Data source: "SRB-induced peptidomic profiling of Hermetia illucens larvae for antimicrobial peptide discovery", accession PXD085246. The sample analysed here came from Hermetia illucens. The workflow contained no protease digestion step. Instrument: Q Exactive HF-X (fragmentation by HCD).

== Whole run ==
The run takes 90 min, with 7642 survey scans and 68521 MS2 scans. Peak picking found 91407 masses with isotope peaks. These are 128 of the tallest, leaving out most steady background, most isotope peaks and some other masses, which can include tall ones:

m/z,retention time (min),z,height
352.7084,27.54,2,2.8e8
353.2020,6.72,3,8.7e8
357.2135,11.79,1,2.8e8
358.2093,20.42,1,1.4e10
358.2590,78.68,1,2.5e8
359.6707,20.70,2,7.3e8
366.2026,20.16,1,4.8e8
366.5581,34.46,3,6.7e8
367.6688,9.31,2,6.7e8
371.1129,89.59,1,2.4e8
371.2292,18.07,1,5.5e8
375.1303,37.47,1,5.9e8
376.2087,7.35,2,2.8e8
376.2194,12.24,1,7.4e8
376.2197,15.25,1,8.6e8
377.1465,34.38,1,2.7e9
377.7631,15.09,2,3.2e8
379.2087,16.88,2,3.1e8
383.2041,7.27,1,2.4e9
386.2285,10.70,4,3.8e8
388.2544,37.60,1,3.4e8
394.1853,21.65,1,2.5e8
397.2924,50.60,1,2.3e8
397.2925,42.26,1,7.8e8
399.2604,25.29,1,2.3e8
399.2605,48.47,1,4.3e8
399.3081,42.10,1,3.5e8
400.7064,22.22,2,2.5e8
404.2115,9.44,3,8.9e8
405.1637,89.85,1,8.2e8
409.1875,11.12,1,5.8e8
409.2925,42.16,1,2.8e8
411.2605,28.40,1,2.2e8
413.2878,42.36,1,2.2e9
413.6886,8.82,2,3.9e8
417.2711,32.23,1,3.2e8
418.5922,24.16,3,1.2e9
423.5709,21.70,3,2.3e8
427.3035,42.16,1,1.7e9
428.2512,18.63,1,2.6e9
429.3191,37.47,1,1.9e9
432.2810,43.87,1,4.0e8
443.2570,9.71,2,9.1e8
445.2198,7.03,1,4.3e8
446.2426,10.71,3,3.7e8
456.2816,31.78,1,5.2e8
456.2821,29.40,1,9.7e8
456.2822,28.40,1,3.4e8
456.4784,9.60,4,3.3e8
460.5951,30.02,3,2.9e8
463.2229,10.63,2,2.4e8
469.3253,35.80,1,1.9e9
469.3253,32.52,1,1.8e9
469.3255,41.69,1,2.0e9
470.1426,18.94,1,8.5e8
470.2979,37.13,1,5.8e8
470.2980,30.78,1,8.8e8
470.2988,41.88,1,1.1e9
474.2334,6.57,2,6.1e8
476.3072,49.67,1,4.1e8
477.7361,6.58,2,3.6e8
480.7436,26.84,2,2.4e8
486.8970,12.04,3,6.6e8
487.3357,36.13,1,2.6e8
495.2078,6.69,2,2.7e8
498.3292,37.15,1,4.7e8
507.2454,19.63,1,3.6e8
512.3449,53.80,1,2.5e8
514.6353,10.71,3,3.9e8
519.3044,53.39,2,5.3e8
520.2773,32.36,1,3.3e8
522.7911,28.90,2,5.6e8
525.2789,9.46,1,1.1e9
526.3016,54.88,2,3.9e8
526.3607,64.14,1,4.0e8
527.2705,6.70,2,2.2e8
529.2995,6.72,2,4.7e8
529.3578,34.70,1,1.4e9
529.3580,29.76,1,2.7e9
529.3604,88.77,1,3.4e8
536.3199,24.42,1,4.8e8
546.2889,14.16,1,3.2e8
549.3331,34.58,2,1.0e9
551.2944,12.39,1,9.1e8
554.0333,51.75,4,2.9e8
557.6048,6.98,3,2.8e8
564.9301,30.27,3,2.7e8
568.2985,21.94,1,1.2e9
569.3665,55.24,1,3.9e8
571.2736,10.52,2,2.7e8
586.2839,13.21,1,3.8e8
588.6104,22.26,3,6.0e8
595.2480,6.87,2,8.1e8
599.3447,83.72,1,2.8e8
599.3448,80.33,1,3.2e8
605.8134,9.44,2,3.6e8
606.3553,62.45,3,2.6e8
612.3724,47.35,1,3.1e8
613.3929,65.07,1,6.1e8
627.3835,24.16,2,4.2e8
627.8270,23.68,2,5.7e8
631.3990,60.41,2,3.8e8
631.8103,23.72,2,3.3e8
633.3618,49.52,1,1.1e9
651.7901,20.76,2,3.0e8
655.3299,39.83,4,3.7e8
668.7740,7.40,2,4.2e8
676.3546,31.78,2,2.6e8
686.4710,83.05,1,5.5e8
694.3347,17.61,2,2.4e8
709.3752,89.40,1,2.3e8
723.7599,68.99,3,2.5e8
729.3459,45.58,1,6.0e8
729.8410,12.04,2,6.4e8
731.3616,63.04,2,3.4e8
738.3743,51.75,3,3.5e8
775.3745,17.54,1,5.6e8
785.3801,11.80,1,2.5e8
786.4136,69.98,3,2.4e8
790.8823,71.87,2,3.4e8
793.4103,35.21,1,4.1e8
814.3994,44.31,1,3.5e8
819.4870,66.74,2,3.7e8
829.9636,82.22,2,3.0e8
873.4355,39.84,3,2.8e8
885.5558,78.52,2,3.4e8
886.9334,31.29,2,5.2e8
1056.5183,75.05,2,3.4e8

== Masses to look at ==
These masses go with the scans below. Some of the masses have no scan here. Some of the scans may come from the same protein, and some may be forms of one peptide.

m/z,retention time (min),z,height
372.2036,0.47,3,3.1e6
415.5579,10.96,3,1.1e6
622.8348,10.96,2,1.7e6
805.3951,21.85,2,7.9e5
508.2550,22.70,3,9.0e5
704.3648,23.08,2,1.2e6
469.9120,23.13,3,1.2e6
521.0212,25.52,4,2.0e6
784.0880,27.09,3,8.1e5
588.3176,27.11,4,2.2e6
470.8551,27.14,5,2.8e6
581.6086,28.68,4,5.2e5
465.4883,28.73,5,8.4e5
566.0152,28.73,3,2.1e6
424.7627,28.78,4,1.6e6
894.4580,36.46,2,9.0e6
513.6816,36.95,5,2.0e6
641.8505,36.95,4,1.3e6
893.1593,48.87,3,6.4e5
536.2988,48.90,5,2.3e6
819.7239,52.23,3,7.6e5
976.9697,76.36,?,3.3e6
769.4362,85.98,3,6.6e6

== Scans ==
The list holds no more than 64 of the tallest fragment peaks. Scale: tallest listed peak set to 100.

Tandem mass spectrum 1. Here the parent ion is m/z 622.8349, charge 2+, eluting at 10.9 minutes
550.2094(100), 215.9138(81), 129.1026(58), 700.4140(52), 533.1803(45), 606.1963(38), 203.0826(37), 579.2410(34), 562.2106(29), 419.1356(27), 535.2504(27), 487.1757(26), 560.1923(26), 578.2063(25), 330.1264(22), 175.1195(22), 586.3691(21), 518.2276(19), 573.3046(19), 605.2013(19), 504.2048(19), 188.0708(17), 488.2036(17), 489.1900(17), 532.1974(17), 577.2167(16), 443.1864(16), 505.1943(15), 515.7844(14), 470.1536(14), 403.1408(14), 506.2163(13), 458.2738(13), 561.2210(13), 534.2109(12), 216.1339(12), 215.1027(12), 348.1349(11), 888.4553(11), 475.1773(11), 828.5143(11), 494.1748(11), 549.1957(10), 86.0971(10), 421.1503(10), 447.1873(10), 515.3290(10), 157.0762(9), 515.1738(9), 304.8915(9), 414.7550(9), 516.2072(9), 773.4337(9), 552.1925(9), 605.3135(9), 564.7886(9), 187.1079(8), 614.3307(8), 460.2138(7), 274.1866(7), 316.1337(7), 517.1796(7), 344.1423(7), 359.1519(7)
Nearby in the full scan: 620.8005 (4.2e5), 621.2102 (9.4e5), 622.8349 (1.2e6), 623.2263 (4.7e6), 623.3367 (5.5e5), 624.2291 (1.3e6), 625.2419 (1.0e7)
Interpreted peaks: y6 700.4140 | b3 330.1264 | y1 175.1195 | y5 586.3691 | y10 2+ 573.3046 | y9 2+ 515.7844 | y8 2+ 458.2738 | b2 215.1027 | y7 828.5143 | imm L/I 86.0971 | y4 515.3290 | y7 2+ 414.7550 | y10-NH3 2+ 564.7886 | a2 187.1079 | precursor-NH3 2+ 614.3307 | y2 274.1866
Sequence: VDDSKNAQIVR (0.99)

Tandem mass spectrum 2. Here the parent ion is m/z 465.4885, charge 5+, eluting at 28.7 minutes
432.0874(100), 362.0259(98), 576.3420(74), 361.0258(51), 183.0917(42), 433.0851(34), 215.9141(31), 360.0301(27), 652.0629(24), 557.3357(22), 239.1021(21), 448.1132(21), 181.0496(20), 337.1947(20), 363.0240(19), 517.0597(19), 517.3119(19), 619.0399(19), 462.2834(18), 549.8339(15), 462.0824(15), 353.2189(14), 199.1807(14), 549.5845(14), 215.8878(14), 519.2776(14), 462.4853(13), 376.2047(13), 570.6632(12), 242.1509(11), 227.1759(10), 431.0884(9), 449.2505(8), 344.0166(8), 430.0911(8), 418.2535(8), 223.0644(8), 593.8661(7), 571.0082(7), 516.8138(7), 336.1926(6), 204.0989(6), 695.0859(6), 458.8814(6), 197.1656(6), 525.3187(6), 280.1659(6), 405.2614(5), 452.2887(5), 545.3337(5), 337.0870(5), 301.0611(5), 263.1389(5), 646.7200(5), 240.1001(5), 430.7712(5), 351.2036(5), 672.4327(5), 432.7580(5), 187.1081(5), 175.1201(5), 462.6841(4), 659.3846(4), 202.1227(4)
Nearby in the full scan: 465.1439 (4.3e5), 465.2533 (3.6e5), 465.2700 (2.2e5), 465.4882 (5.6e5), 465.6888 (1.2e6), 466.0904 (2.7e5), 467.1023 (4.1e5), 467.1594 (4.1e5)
Interpreted peaks: y15 3+ 576.3420 | y17 3+ 652.0629 | y14 3+ 557.3357 | y16 3+ 619.0399 | precursor-NH3 5+ iso1 462.2834 | precursor-NH3 5+ 462.0824 | b3-NH3 353.2189 | precursor-NH3 5+ iso2 462.4853 | y10 2+ 593.8661 | b4-NH3 452.2887 | y9 2+ 545.3337 | y7 2+ 430.7712 | y1 175.1201 | precursor-NH3 5+ iso3 462.6841 | y11 2+ 659.3846
Sequence: KLQVKGPVRMPTKTLRITTR (0.90)

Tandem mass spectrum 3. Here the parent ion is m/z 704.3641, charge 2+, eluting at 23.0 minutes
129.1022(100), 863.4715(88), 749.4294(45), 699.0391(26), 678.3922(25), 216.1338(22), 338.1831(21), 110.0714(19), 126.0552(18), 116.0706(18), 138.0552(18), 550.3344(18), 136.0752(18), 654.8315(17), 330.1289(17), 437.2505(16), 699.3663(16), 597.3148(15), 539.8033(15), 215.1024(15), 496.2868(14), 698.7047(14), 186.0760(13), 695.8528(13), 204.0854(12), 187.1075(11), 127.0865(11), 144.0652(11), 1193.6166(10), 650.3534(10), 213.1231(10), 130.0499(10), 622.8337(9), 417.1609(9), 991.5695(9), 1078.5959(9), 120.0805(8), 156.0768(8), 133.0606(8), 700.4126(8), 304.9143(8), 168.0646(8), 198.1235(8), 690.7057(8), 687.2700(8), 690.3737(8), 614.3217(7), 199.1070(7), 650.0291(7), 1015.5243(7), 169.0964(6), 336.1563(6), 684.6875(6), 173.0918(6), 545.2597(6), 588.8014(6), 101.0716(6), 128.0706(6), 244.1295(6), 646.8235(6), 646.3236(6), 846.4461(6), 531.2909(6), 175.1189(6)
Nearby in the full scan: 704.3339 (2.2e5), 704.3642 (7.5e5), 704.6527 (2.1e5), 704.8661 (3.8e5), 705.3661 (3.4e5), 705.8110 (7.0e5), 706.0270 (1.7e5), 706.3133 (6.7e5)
Compared with scan 1, this peptide measures about 163.06 Da heavier. The peaks in common include scan 1's b2 and b3. Moved by the same mass: scan 1's y1 to 338.1831 (y2 here), y2 to 437.2505 (y3 here), y4 to 678.3922 (y5 here), y5 to 749.4294 (y6 here), y6 to 863.4715 (y7 here).
Interpreted peaks: y7 863.4715 | y6 749.4294 | y5 678.3922 | int SK 216.1338 | y2 338.1831 | y4 550.3344 | imm Y 136.0752 | y11 2+ 654.8315 | b3 330.1289 | y3 437.2505 | y10 2+ 597.3148 | y9 2+ 539.8033 | b2 215.1024 | y8 2+ 496.2868 | precursor-NH3 2+ 695.8528 | a2 187.1075 | y10 1193.6166 | b4 417.1609 | y8 991.5695 | y9 1078.5959 | int SK-H2O 198.1235 | b5 545.2597 | y10-NH3 2+ 588.8014 | imm Q 101.0716 | y7-NH3 846.4461 | y9-NH3 2+ 531.2909
Sequence: VDDSKNAQIVRY (0.99)

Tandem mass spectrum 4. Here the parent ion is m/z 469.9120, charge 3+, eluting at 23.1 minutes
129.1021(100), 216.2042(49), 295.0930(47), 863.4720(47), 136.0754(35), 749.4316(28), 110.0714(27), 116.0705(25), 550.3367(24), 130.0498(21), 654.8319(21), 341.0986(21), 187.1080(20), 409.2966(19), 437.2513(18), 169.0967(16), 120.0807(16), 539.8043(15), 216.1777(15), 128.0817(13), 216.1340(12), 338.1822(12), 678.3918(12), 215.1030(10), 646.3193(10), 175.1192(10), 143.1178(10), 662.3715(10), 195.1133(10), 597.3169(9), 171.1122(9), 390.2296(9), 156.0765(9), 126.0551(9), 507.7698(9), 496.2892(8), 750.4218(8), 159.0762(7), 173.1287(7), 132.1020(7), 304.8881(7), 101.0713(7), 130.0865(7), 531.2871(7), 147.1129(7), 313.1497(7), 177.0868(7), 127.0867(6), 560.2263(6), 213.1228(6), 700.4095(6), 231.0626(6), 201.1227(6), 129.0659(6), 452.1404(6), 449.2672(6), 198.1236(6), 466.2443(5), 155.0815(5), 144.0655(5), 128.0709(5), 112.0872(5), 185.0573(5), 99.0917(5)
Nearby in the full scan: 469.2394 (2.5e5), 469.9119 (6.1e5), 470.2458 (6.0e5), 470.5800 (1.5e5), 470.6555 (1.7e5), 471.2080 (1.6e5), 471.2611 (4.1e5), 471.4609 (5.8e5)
The same neutral mass as scan 3, at another charge and at about the same time. Recurring here: that scan's y4, y5, y6, y7, y8 2+, y9 2+, y10 2+ and y11 2+.
Interpreted peaks: y7 863.4720 | imm Y 136.0754 | y6 749.4316 | y4 550.3367 | y11 2+ 654.8319 | a2 187.1080 | y3 437.2513 | y9 2+ 539.8043 | y2 338.1822 | y5 678.3918 | b2 215.1030 | y11-NH3 2+ 646.3193 | y10 2+ 597.3169 | y8 2+ 496.2892 | imm Q 101.0713 | y9-NH3 2+ 531.2871 | imm R-NH3 112.0872
Sequence: VDDSKNAQIVRY (0.99)

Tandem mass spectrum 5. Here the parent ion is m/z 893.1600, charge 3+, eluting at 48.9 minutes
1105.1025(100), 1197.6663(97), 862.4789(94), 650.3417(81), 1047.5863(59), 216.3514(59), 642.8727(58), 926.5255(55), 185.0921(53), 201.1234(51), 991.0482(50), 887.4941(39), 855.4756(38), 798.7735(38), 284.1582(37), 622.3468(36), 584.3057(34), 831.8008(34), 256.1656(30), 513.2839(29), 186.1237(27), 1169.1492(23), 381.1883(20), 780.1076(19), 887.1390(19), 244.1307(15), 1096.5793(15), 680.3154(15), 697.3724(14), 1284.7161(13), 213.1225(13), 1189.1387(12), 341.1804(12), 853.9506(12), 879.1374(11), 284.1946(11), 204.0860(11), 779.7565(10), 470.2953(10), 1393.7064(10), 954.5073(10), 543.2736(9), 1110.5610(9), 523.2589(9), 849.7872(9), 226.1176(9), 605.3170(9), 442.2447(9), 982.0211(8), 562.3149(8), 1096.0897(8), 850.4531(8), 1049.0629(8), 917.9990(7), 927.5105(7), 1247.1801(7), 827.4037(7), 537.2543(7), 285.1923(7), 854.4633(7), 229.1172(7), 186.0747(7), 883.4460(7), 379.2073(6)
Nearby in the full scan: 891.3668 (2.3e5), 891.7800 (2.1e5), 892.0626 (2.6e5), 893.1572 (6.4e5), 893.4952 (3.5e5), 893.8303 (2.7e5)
Interpreted peaks: y19 2+ 1105.1025 | y21 2+ 1197.6663 | y15 2+ 862.4789 | y18 2+ 1047.5863 | y11 2+ 642.8727 | y16 2+ 926.5255 | b2 185.0921 | int DI-CO 201.1234 | y17 2+ 991.0482 | precursor-NH3 3+ 887.4941 | y23 3+ 855.4756 | y21 3+ 798.7735 | b3 284.1582 | b6 584.3057 | y22 3+ 831.8008 | a3 256.1656 | int GK 186.1237 | y20 2+ 1169.1492 | int KD 244.1307 | y19-NH3 2+ 1096.5793 | b13 2+ 697.3724 | y11 1284.7161 | y21-NH3 2+ 1189.1387 | b4 341.1804 | y15-NH3 2+ 853.9506 | int PQ 226.1176 | y19-H2O 2+ 1096.0897 | y16-NH3 2+ 917.9990 | y22 2+ 1247.1801 | int VGK 285.1923 | int DI 229.1172
Sequence: (ac)-AAVGKDIEKPQVDSSTTHRIRITL (0.90)

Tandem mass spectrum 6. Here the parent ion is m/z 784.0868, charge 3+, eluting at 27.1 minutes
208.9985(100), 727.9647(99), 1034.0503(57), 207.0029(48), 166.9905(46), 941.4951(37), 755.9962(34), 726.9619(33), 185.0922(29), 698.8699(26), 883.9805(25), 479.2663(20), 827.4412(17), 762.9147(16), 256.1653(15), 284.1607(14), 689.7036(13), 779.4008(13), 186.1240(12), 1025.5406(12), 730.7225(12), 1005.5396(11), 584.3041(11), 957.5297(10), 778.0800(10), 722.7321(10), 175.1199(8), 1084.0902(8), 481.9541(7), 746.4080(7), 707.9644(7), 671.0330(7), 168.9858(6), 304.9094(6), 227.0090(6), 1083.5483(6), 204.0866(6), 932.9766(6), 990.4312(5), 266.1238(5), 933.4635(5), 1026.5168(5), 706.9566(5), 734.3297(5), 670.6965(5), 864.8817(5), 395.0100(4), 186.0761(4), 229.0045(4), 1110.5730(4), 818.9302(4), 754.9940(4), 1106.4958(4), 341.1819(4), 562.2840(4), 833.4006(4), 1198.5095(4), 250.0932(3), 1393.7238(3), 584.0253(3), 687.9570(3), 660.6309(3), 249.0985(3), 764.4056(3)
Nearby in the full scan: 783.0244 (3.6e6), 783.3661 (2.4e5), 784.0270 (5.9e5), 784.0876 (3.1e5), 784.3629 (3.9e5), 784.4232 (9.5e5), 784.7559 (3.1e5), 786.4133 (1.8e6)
Compared with scan 5, the neutral mass is about 327.22 Da lighter. The peaks in common include scan 5's b2, b3, b4 and b6. Shifted by that mass, divided by the ion's charge: scan 5's y11 2+ to 479.2663 (y8 2+ here), y15 2+ to 698.8699 (y12 2+ here), y16 2+ to 762.9147 (y13 2+ here), y17 2+ to 827.4412 (y14 2+ here), y18 2+ to 883.9805 (y15 2+ here).
Interpreted peaks: y18 2+ 1034.0503 | y16 2+ 941.4951 | b2 185.0922 | y12 2+ 698.8699 | y15 2+ 883.9805 | y8 2+ 479.2663 | y14 2+ 827.4412 | y13 2+ 762.9147 | a3 256.1653 | b3 284.1607 | y18 3+ 689.7036 | y18-NH3 2+ 1025.5406 | y17 2+ 1005.5396 | b6 584.3041 | y8 957.5297 | precursor-H2O 3+ 778.0800 | y1 175.1199 | y20 3+ 746.4080 | y16-NH3 2+ 932.9766 | y14-NH3 2+ 818.9302 | b4 341.1819 | b13 1393.7238
Sequence: (ac)-AAVGKDIEKPQVDSSTTHRIR (0.99)

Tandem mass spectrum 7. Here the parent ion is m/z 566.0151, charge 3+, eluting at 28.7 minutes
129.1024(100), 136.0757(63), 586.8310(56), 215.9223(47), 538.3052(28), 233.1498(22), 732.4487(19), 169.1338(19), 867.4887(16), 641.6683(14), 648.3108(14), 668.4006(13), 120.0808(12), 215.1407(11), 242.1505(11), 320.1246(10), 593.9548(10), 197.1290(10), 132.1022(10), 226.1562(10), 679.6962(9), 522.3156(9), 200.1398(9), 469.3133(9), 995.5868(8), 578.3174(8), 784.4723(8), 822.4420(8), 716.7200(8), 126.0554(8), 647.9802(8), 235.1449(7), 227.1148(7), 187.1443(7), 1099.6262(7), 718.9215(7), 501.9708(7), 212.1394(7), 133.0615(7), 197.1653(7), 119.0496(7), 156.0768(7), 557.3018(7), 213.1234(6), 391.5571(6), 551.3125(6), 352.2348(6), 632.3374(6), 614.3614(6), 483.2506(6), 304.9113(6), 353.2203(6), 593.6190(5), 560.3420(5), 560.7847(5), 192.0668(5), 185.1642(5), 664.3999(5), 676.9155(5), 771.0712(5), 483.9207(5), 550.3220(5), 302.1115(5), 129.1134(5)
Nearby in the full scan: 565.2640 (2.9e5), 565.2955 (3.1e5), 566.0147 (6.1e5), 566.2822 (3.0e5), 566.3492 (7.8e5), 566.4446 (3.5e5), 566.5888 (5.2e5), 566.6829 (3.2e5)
Interpreted peaks: y2 233.1498 | b13 2+ 732.4487 | b12 2+ 668.4006 | y2-H2O 215.1407 | y1 132.1022 | b4-H2O 2+ 226.1562 | b4 469.3133 | y14 2+ 784.4723 | y10 1099.6262 | y13-H2O 2+ 718.9215 | b3-H2O 352.2348 | y11 2+ 614.3614 | b3-NH3 353.2203 | precursor-NH3 3+ 560.3420 | y10 2+ 550.3220 | imm R 129.1134
Sequence: KLQVKGPVRMPTKTL (0.90)

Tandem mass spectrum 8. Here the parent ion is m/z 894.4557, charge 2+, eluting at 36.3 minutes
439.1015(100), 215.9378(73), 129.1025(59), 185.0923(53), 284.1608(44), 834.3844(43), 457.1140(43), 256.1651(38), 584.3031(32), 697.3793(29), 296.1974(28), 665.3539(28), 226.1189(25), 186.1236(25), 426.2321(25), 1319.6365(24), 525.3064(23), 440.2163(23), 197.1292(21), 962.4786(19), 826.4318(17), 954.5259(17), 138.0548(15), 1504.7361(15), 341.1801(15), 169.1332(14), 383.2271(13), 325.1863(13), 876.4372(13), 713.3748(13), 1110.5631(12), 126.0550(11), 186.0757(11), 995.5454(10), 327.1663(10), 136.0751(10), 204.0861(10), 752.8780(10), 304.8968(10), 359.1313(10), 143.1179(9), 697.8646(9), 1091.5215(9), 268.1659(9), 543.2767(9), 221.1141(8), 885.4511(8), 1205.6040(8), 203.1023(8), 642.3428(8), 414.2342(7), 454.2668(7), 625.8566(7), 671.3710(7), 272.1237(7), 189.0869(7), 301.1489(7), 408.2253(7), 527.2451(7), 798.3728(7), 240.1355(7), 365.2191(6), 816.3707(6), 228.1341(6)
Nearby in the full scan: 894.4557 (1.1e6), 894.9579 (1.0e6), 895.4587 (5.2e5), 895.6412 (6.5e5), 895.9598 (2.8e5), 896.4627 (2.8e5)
Compared with scan 6, this peptide measures about 562.34 Da lighter. Recurring here: scan 6's b2, b3, b4 and b6. Moved by the same mass, divided by the ion's charge: that scan's y18 2+ to 752.8780 (y14 2+ here).
Interpreted peaks: b2 185.0923 | b3 284.1608 | y8 834.3844 | a3 256.1651 | b6 584.3031 | y12 1319.6365 | int PQVD 440.2163 | y9 962.4786 | b8 826.4318 | b9 954.5259 | y14 1504.7361 | b4 341.1801 | int PQV 325.1863 | y14 2+ 752.8780 | y10 1091.5215 | y2 221.1141 | precursor-H2O 2+ 885.4511 | y2-H2O 203.1023 | int GKDI 414.2342 | int GKD 301.1489 | int PQVDS 527.2451 | y8-H2O 816.3707 | int AVG 228.1341
Sequence: (ac)-AAVGKDIEKPQVDSSTT (0.99)

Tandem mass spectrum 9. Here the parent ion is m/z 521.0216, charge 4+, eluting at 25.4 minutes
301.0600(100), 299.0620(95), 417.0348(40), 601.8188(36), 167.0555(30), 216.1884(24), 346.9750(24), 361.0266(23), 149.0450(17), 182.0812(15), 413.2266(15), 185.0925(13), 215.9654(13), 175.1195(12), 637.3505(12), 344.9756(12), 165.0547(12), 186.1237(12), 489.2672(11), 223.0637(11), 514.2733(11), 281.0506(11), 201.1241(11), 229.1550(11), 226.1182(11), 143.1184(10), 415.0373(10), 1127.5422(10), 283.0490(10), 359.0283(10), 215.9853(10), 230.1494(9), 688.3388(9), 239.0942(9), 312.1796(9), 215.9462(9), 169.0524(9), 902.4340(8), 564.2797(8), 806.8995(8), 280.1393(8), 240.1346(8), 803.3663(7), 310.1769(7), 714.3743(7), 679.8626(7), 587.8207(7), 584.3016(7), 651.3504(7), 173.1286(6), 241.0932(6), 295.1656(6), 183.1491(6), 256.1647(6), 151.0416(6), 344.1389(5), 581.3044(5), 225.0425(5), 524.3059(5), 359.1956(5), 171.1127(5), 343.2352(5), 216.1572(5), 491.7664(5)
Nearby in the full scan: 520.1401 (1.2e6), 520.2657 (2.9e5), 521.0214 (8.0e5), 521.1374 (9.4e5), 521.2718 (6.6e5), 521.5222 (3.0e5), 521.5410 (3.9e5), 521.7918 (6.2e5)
Compared with scan 6, this peptide measures about 269.18 Da lighter. The peaks in common include scan 6's b2, b6 and y1. Shifted by that mass, divided by the ion's charge: that scan's y8 to 688.3388 (y6 here), y12 2+ to 564.2797 (y10 2+ here), y16 2+ to 806.8995 (y14 2+ here).
Interpreted peaks: y3 413.2266 | b2 185.0925 | y1 175.1195 | y4 514.2733 | y10 1127.5422 | y6 688.3388 | y2 312.1796 | y8 902.4340 | y10 2+ 564.2797 | y14 2+ 806.8995 | y7 803.3663 | b6 584.3016 | a3 256.1647
Sequence: (ac)-AAVGKDIEKPQVDSSTTHR (0.90)

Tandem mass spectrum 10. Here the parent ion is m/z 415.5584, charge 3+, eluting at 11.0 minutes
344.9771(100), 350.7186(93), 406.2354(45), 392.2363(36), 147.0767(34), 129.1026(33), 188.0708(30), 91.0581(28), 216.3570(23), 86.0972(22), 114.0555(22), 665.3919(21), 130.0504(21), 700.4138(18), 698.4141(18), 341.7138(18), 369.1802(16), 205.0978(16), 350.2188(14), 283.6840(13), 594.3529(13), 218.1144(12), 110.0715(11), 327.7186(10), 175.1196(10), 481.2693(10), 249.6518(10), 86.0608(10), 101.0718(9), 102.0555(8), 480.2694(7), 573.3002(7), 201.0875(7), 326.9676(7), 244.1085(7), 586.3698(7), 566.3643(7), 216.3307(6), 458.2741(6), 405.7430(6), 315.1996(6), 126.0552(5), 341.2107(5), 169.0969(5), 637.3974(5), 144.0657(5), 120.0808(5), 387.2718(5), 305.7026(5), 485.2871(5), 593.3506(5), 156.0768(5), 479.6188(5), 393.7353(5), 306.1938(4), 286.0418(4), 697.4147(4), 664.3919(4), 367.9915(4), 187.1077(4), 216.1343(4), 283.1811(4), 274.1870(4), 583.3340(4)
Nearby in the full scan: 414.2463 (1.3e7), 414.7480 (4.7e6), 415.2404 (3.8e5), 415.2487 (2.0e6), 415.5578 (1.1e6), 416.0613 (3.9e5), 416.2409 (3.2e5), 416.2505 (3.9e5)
Same neutral mass as scan 1, in a different charge state and at about the same time. Shared peaks include scan 1's y1, y2, y5, y6, y8 2+ and y10 2+.
Interpreted peaks: imm L/I 86.0972 | y6 700.4138 | y1 175.1196 | imm Q 101.0718 | y10 2+ 573.3002 | y5 586.3698 | y8 2+ 458.2741 | y3 387.2718 | a2 187.1077 | y2 274.1870
Sequence: VDDSKNAQIVR (0.99)

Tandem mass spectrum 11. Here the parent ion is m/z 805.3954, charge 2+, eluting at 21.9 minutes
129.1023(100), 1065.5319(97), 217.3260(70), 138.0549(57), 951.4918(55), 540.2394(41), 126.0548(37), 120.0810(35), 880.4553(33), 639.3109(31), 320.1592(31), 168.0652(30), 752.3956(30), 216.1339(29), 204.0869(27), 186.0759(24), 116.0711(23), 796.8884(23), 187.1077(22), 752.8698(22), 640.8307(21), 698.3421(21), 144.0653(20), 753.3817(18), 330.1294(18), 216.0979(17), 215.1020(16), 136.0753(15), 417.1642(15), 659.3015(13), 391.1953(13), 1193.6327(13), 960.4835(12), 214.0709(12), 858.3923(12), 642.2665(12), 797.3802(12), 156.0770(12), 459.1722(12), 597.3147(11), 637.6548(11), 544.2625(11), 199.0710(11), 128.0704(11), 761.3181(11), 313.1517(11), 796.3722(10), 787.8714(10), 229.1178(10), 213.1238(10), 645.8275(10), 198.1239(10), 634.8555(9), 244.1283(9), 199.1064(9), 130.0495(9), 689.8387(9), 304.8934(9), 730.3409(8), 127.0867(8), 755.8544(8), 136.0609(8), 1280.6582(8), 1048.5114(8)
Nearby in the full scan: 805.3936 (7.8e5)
Compared with scan 4, this peptide measures about 202.06 Da heavier. Shared peaks include scan 4's b2. Shifted by that mass: scan 4's y2 to 540.2394 (y4 here), y3 to 639.3109 (y5 here), y4 to 752.3956 (y6 here), y5 to 880.4553 (y7 here), y6 to 951.4918 (y8 here).
Interpreted peaks: y9 1065.5319 | y8 951.4918 | y4 540.2394 | y7 880.4553 | y5 639.3109 | y6 752.3956 | int SK 216.1339 | precursor-NH3 2+ 796.8884 | a2 187.1077 | b13 2+ 752.8698 | y11 2+ 640.8307 | y12 2+ 698.3421 | b3 330.1294 | b2 215.1020 | imm Y 136.0753 | b4 417.1642 | b6 659.3015 | y10 1193.6327 | b8 858.3923 | b6-NH3 642.2665 | y10 2+ 597.3147 | int SK-H2O 198.1239 | y12-NH3 2+ 689.8387 | b7 730.3409 | y13 2+ 755.8544 | y11 1280.6582 | y9-NH3 1048.5114
Sequence: VDDSKNAQIVRYDS (0.99)

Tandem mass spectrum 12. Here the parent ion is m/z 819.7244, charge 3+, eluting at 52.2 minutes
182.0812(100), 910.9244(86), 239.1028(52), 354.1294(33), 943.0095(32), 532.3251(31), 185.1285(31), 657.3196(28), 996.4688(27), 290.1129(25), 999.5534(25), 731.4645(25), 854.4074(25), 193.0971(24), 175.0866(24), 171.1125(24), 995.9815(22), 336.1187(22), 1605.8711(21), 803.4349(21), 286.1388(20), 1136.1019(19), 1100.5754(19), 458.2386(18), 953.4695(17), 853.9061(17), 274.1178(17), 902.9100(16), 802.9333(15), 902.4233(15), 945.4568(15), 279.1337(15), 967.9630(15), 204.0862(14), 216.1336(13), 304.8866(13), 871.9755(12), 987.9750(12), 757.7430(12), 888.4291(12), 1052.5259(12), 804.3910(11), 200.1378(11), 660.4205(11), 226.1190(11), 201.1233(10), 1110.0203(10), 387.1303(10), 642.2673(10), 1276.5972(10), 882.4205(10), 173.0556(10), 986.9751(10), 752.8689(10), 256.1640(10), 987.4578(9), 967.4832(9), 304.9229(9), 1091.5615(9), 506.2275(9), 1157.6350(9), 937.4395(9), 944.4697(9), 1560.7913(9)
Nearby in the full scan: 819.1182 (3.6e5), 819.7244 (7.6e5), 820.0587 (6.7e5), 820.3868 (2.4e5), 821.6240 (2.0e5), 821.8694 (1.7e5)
Interpreted peaks: y1 182.0812 | b16 2+ 910.9244 | y2 239.1028 | y3 354.1294 | int IVRY 532.3251 | b15 2+ iso1 854.4074 | b18 2+ 995.9815 | y3-H2O 336.1187 | int GID 286.1388 | b9-H2O 953.4695 | b15 2+ 853.9061 | b16-NH3 2+ 902.4233 | b19 2+ 1052.5259 | b20 2+ 1110.0203 | b6-NH3 642.2673 | b18-H2O 2+ 986.9751 | b13 2+ 752.8689 | b18-NH3 2+ 987.4578 | b17 2+ 967.4832 | y5-H2O 506.2275
Sequence: VDDSKNAQIVRYDSDNIGIDGY (0.90)

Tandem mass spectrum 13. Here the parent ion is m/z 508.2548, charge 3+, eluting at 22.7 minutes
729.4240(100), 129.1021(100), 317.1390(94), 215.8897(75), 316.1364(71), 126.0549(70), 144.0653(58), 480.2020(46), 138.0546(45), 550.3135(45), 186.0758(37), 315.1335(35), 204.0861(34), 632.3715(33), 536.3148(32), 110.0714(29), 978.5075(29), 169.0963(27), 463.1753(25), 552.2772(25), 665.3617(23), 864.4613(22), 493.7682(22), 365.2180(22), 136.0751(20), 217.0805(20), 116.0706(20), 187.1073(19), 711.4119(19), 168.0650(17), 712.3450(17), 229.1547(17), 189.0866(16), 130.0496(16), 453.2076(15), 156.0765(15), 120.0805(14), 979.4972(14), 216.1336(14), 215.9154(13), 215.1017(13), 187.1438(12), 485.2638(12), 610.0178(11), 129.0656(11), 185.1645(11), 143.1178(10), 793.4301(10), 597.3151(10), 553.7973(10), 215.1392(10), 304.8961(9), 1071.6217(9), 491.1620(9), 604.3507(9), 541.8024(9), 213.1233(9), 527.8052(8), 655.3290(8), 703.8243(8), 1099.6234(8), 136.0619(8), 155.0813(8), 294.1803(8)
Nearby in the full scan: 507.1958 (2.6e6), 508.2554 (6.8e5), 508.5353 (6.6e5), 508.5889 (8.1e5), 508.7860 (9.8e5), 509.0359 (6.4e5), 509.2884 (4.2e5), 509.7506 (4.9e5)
Against scan 11, the neutral mass is about 87.03 Da lighter. Shared peaks include scan 11's b2. Moved by the same mass: scan 11's y4 to 453.2076 (y3 here), y5 to 552.2772 (y4 here), y6 to 665.3617 (y5 here), y7 to 793.4301 (y6 here), y8 to 864.4613 (y7 here).
Interpreted peaks: y8 978.5075 | y4 552.2772 | y5 665.3617 | y7 864.4613 | imm Y 136.0751 | a2 187.1073 | y12 2+ 712.3450 | y3 453.2076 | b2 215.1017 | y6 793.4301 | y10 2+ 597.3151 | y9 2+ 553.7973 | y12-NH3 2+ 703.8243
Sequence: VDDSKNAQIVRYD (0.90)

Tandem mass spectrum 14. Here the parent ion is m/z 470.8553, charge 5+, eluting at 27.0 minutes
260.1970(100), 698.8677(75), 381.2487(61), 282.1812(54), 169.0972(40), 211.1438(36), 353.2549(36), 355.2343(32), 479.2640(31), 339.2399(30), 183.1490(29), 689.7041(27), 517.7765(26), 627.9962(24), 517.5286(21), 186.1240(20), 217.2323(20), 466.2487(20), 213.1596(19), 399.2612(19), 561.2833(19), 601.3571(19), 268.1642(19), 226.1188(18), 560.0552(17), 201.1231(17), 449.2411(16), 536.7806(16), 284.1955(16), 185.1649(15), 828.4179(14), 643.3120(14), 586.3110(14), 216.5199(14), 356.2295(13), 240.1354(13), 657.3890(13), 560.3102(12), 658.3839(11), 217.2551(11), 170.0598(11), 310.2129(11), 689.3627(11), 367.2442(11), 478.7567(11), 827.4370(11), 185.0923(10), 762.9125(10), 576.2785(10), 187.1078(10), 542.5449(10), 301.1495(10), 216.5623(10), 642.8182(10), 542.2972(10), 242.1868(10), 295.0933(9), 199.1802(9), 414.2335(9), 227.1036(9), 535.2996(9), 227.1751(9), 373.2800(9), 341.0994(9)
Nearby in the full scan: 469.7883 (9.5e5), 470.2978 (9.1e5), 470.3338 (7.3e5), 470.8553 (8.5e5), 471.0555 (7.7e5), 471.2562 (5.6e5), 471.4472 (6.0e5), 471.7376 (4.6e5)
Same neutral mass as scan 6, in a different charge state and at about the same time. Shared peaks include scan 6's b2, y8 2+, y12 2+, y13 2+, y14 2+ and y18 3+.
Interpreted peaks: y12 2+ 698.8677 | y8 2+ 479.2640 | y18 3+ 689.7041 | b10-NH3 2+ 517.7765 | y16 3+ 627.9962 | y12 3+ 466.2487 | y9 2+ 536.7806 | y10 2+ 586.3110 | int AVGK 356.2295 | y14 2+ 827.4370 | b2 185.0923 | y13 2+ 762.9125 | int GKD 301.1495 | int GKDI 414.2335
Sequence: (ac)-AAVGKDIEKPQVDSSTTHRIR (0.90)

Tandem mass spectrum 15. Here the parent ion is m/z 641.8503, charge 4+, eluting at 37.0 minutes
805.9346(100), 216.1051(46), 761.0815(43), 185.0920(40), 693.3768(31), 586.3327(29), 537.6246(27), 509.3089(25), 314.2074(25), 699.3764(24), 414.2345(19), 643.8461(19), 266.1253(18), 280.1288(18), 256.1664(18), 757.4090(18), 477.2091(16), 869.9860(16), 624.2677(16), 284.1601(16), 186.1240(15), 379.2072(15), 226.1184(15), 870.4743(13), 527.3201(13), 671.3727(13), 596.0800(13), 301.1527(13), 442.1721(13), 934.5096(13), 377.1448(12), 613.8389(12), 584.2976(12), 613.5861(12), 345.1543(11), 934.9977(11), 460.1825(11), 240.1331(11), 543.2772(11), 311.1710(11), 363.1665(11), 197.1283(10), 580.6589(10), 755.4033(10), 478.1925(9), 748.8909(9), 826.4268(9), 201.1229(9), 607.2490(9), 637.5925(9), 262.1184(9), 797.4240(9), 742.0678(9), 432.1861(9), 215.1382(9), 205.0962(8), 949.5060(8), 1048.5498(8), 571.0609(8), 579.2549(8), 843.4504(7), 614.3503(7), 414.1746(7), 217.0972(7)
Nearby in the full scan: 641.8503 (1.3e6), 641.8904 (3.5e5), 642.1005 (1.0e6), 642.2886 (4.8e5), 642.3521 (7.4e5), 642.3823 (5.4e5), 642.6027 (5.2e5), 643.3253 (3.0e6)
Relative to scan 5, the neutral mass is about 113.09 Da lighter. Shared peaks include scan 5's b2, b3 and b6. Shifted by that mass, divided by the ion's charge: scan 5's y11 2+ to 586.3327 (y10 2+ here), y15 2+ to 805.9346 (y14 2+ here), y16 2+ to 869.9860 (y15 2+ here), y17 2+ to 934.5096 (y16 2+ here), y19 2+ to 1048.5498 (y18 2+ here).
Interpreted peaks: y14 2+ 805.9346 | y20 3+ 761.0815 | b2 185.0920 | y12 2+ 693.3768 | y10 2+ 586.3327 | y14 3+ 537.6246 | y18 3+ 699.3764 | int GKDI 414.2345 | y11 2+ 643.8461 | a3 256.1664 | y13 2+ 757.4090 | y15 2+ 869.9860 | b3 284.1601 | y3-H2O 2+ 186.1240 | int PQ 226.1184 | int GKD 301.1527 | y16 2+ 934.5096 | y22 4+ iso1 613.8389 | b6 584.2976 | y22 4+ 613.5861 | y13-NH3 2+ 748.8909 | b8 826.4268 | precursor-NH3 4+ 637.5925 | y14-NH3 2+ 797.4240 | y19 3+ 742.0678 | y2-H2O 215.1382 | y18 2+ 1048.5498 | y20 4+ 571.0609
Sequence: (ac)-AAVGKDIEKPQVDSSTTHRIRIT (0.99)

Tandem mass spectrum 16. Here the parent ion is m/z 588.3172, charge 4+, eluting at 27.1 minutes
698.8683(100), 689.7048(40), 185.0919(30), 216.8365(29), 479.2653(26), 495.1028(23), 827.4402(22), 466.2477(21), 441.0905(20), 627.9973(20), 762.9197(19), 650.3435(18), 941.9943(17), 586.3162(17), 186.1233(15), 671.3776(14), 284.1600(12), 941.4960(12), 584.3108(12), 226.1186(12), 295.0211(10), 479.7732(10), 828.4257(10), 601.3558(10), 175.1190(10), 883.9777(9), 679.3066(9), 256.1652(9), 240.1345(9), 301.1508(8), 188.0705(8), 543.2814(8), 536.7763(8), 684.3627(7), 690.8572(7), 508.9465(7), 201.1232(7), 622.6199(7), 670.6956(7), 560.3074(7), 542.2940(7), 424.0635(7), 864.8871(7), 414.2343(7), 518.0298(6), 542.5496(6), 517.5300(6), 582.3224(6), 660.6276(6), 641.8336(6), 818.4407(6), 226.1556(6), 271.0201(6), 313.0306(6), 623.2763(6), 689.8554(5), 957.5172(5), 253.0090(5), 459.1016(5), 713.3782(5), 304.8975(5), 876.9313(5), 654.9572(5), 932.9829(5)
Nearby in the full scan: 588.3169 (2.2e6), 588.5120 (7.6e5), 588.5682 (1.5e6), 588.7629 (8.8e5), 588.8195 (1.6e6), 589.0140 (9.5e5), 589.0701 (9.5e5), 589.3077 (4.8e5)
The same neutral mass as scan 14, in a different charge state and at about the same time. Recurring here: scan 14's y9 2+, y10 2+, y12 2+, y12 3+, y13 2+, y14 2+, y16 3+ and y18 3+.
Interpreted peaks: y12 2+ 698.8683 | y18 3+ 689.7048 | b2 185.0919 | y8 2+ 479.2653 | y14 2+ 827.4402 | y12 3+ 466.2477 | y16 3+ 627.9973 | y13 2+ 762.9197 | y11 2+ 650.3435 | y16 2+ iso1 941.9943 | y10 2+ 586.3162 | int GK 186.1233 | b3 284.1600 | y16 2+ 941.4960 | b6 584.3108 | int PQ 226.1186 | y1 175.1190 | y15 2+ 883.9777 | a3 256.1652 | int GKD 301.1508 | y9 2+ 536.7763 | y13 3+ 508.9465 | y17 3+ 670.6956 | y19 4+ 542.2940 | int GKDI 414.2343 | y19 4+ iso1 542.5496 | y18 4+ 517.5300 | y11-NH3 2+ 641.8336 | y14-H2O 2+ 818.4407 | int KP 226.1556 | y12-H2O 2+ 689.8554 | y8 957.5172 | b17-NH3 2+ 876.9313 | y16-NH3 2+ 932.9829
Sequence: (ac)-AAVGKDIEKPQVDSSTTHRIR (0.99)

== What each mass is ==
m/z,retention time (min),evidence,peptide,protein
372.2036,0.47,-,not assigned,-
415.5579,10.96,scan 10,VDDSKNAQIVR,Uncharacterized protein (A0A7R8YRX8)
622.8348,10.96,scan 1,VDDSKNAQIVR,Uncharacterized protein (A0A7R8YRX8)
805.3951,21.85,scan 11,VDDSKNAQIVRYDS,Uncharacterized protein (A0A7R8YRX8)
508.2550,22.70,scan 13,VDDSKNAQIVRYD,Uncharacterized protein (A0A7R8YRX8)
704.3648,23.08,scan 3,VDDSKNAQIVRY,Uncharacterized protein (A0A7R8YRX8)
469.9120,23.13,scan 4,VDDSKNAQIVRY,Uncharacterized protein (A0A7R8YRX8)
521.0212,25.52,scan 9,(ac)-AAVGKDIEKPQVDSSTTHR,Small ribosomal subunit protein uS10 (A0A7R8UVM2)
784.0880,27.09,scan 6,(ac)-AAVGKDIEKPQVDSSTTHRIR,Small ribosomal subunit protein uS10 (A0A7R8UVM2)
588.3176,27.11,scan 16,(ac)-AAVGKDIEKPQVDSSTTHRIR,Small ribosomal subunit protein uS10 (A0A7R8UVM2)
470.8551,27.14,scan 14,(ac)-AAVGKDIEKPQVDSSTTHRIR,Small ribosomal subunit protein uS10 (A0A7R8UVM2)
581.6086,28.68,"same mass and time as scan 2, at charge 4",KLQVKGPVRMPTKTLRITTR,Small ribosomal subunit protein uS10 (A0A7R8UVM2)
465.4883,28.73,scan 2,KLQVKGPVRMPTKTLRITTR,Small ribosomal subunit protein uS10 (A0A7R8UVM2)
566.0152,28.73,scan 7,KLQVKGPVRMPTKTL,Small ribosomal subunit protein uS10 (A0A7R8UVM2)
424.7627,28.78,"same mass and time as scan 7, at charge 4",KLQVKGPVRMPTKTL,Small ribosomal subunit protein uS10 (A0A7R8UVM2)
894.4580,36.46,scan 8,(ac)-AAVGKDIEKPQVDSSTT,Small ribosomal subunit protein uS10 (A0A7R8UVM2)
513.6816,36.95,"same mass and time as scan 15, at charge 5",(ac)-AAVGKDIEKPQVDSSTTHRIRIT,Small ribosomal subunit protein uS10 (A0A7R8UVM2)
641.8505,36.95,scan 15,(ac)-AAVGKDIEKPQVDSSTTHRIRIT,Small ribosomal subunit protein uS10 (A0A7R8UVM2)
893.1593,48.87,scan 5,(ac)-AAVGKDIEKPQVDSSTTHRIRITL,Small ribosomal subunit protein uS10 (A0A7R8UVM2)
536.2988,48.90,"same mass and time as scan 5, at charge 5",(ac)-AAVGKDIEKPQVDSSTTHRIRITL,Small ribosomal subunit protein uS10 (A0A7R8UVM2)
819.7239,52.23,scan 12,VDDSKNAQIVRYDSDNIGIDGY,Uncharacterized protein (A0A7R8YRX8)
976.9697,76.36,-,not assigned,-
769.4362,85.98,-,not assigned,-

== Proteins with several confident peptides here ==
- Scans 1, 3, 4, 10, 11, 12 and 13: 5 peptides of Uncharacterized protein (HERILL_LOCUS6154, A0A7R8YRX8). These scans cover residues 20-41 of its 106 residues.
- Scans 2, 5, 6, 7, 8, 9, 14, 15 and 16: 7 peptides of Small ribosomal subunit protein uS10 (HERILL_LOCUS10606, A0A7R8UVM2). These scans cover residues 2-25 and 48-67 of its 119 residues.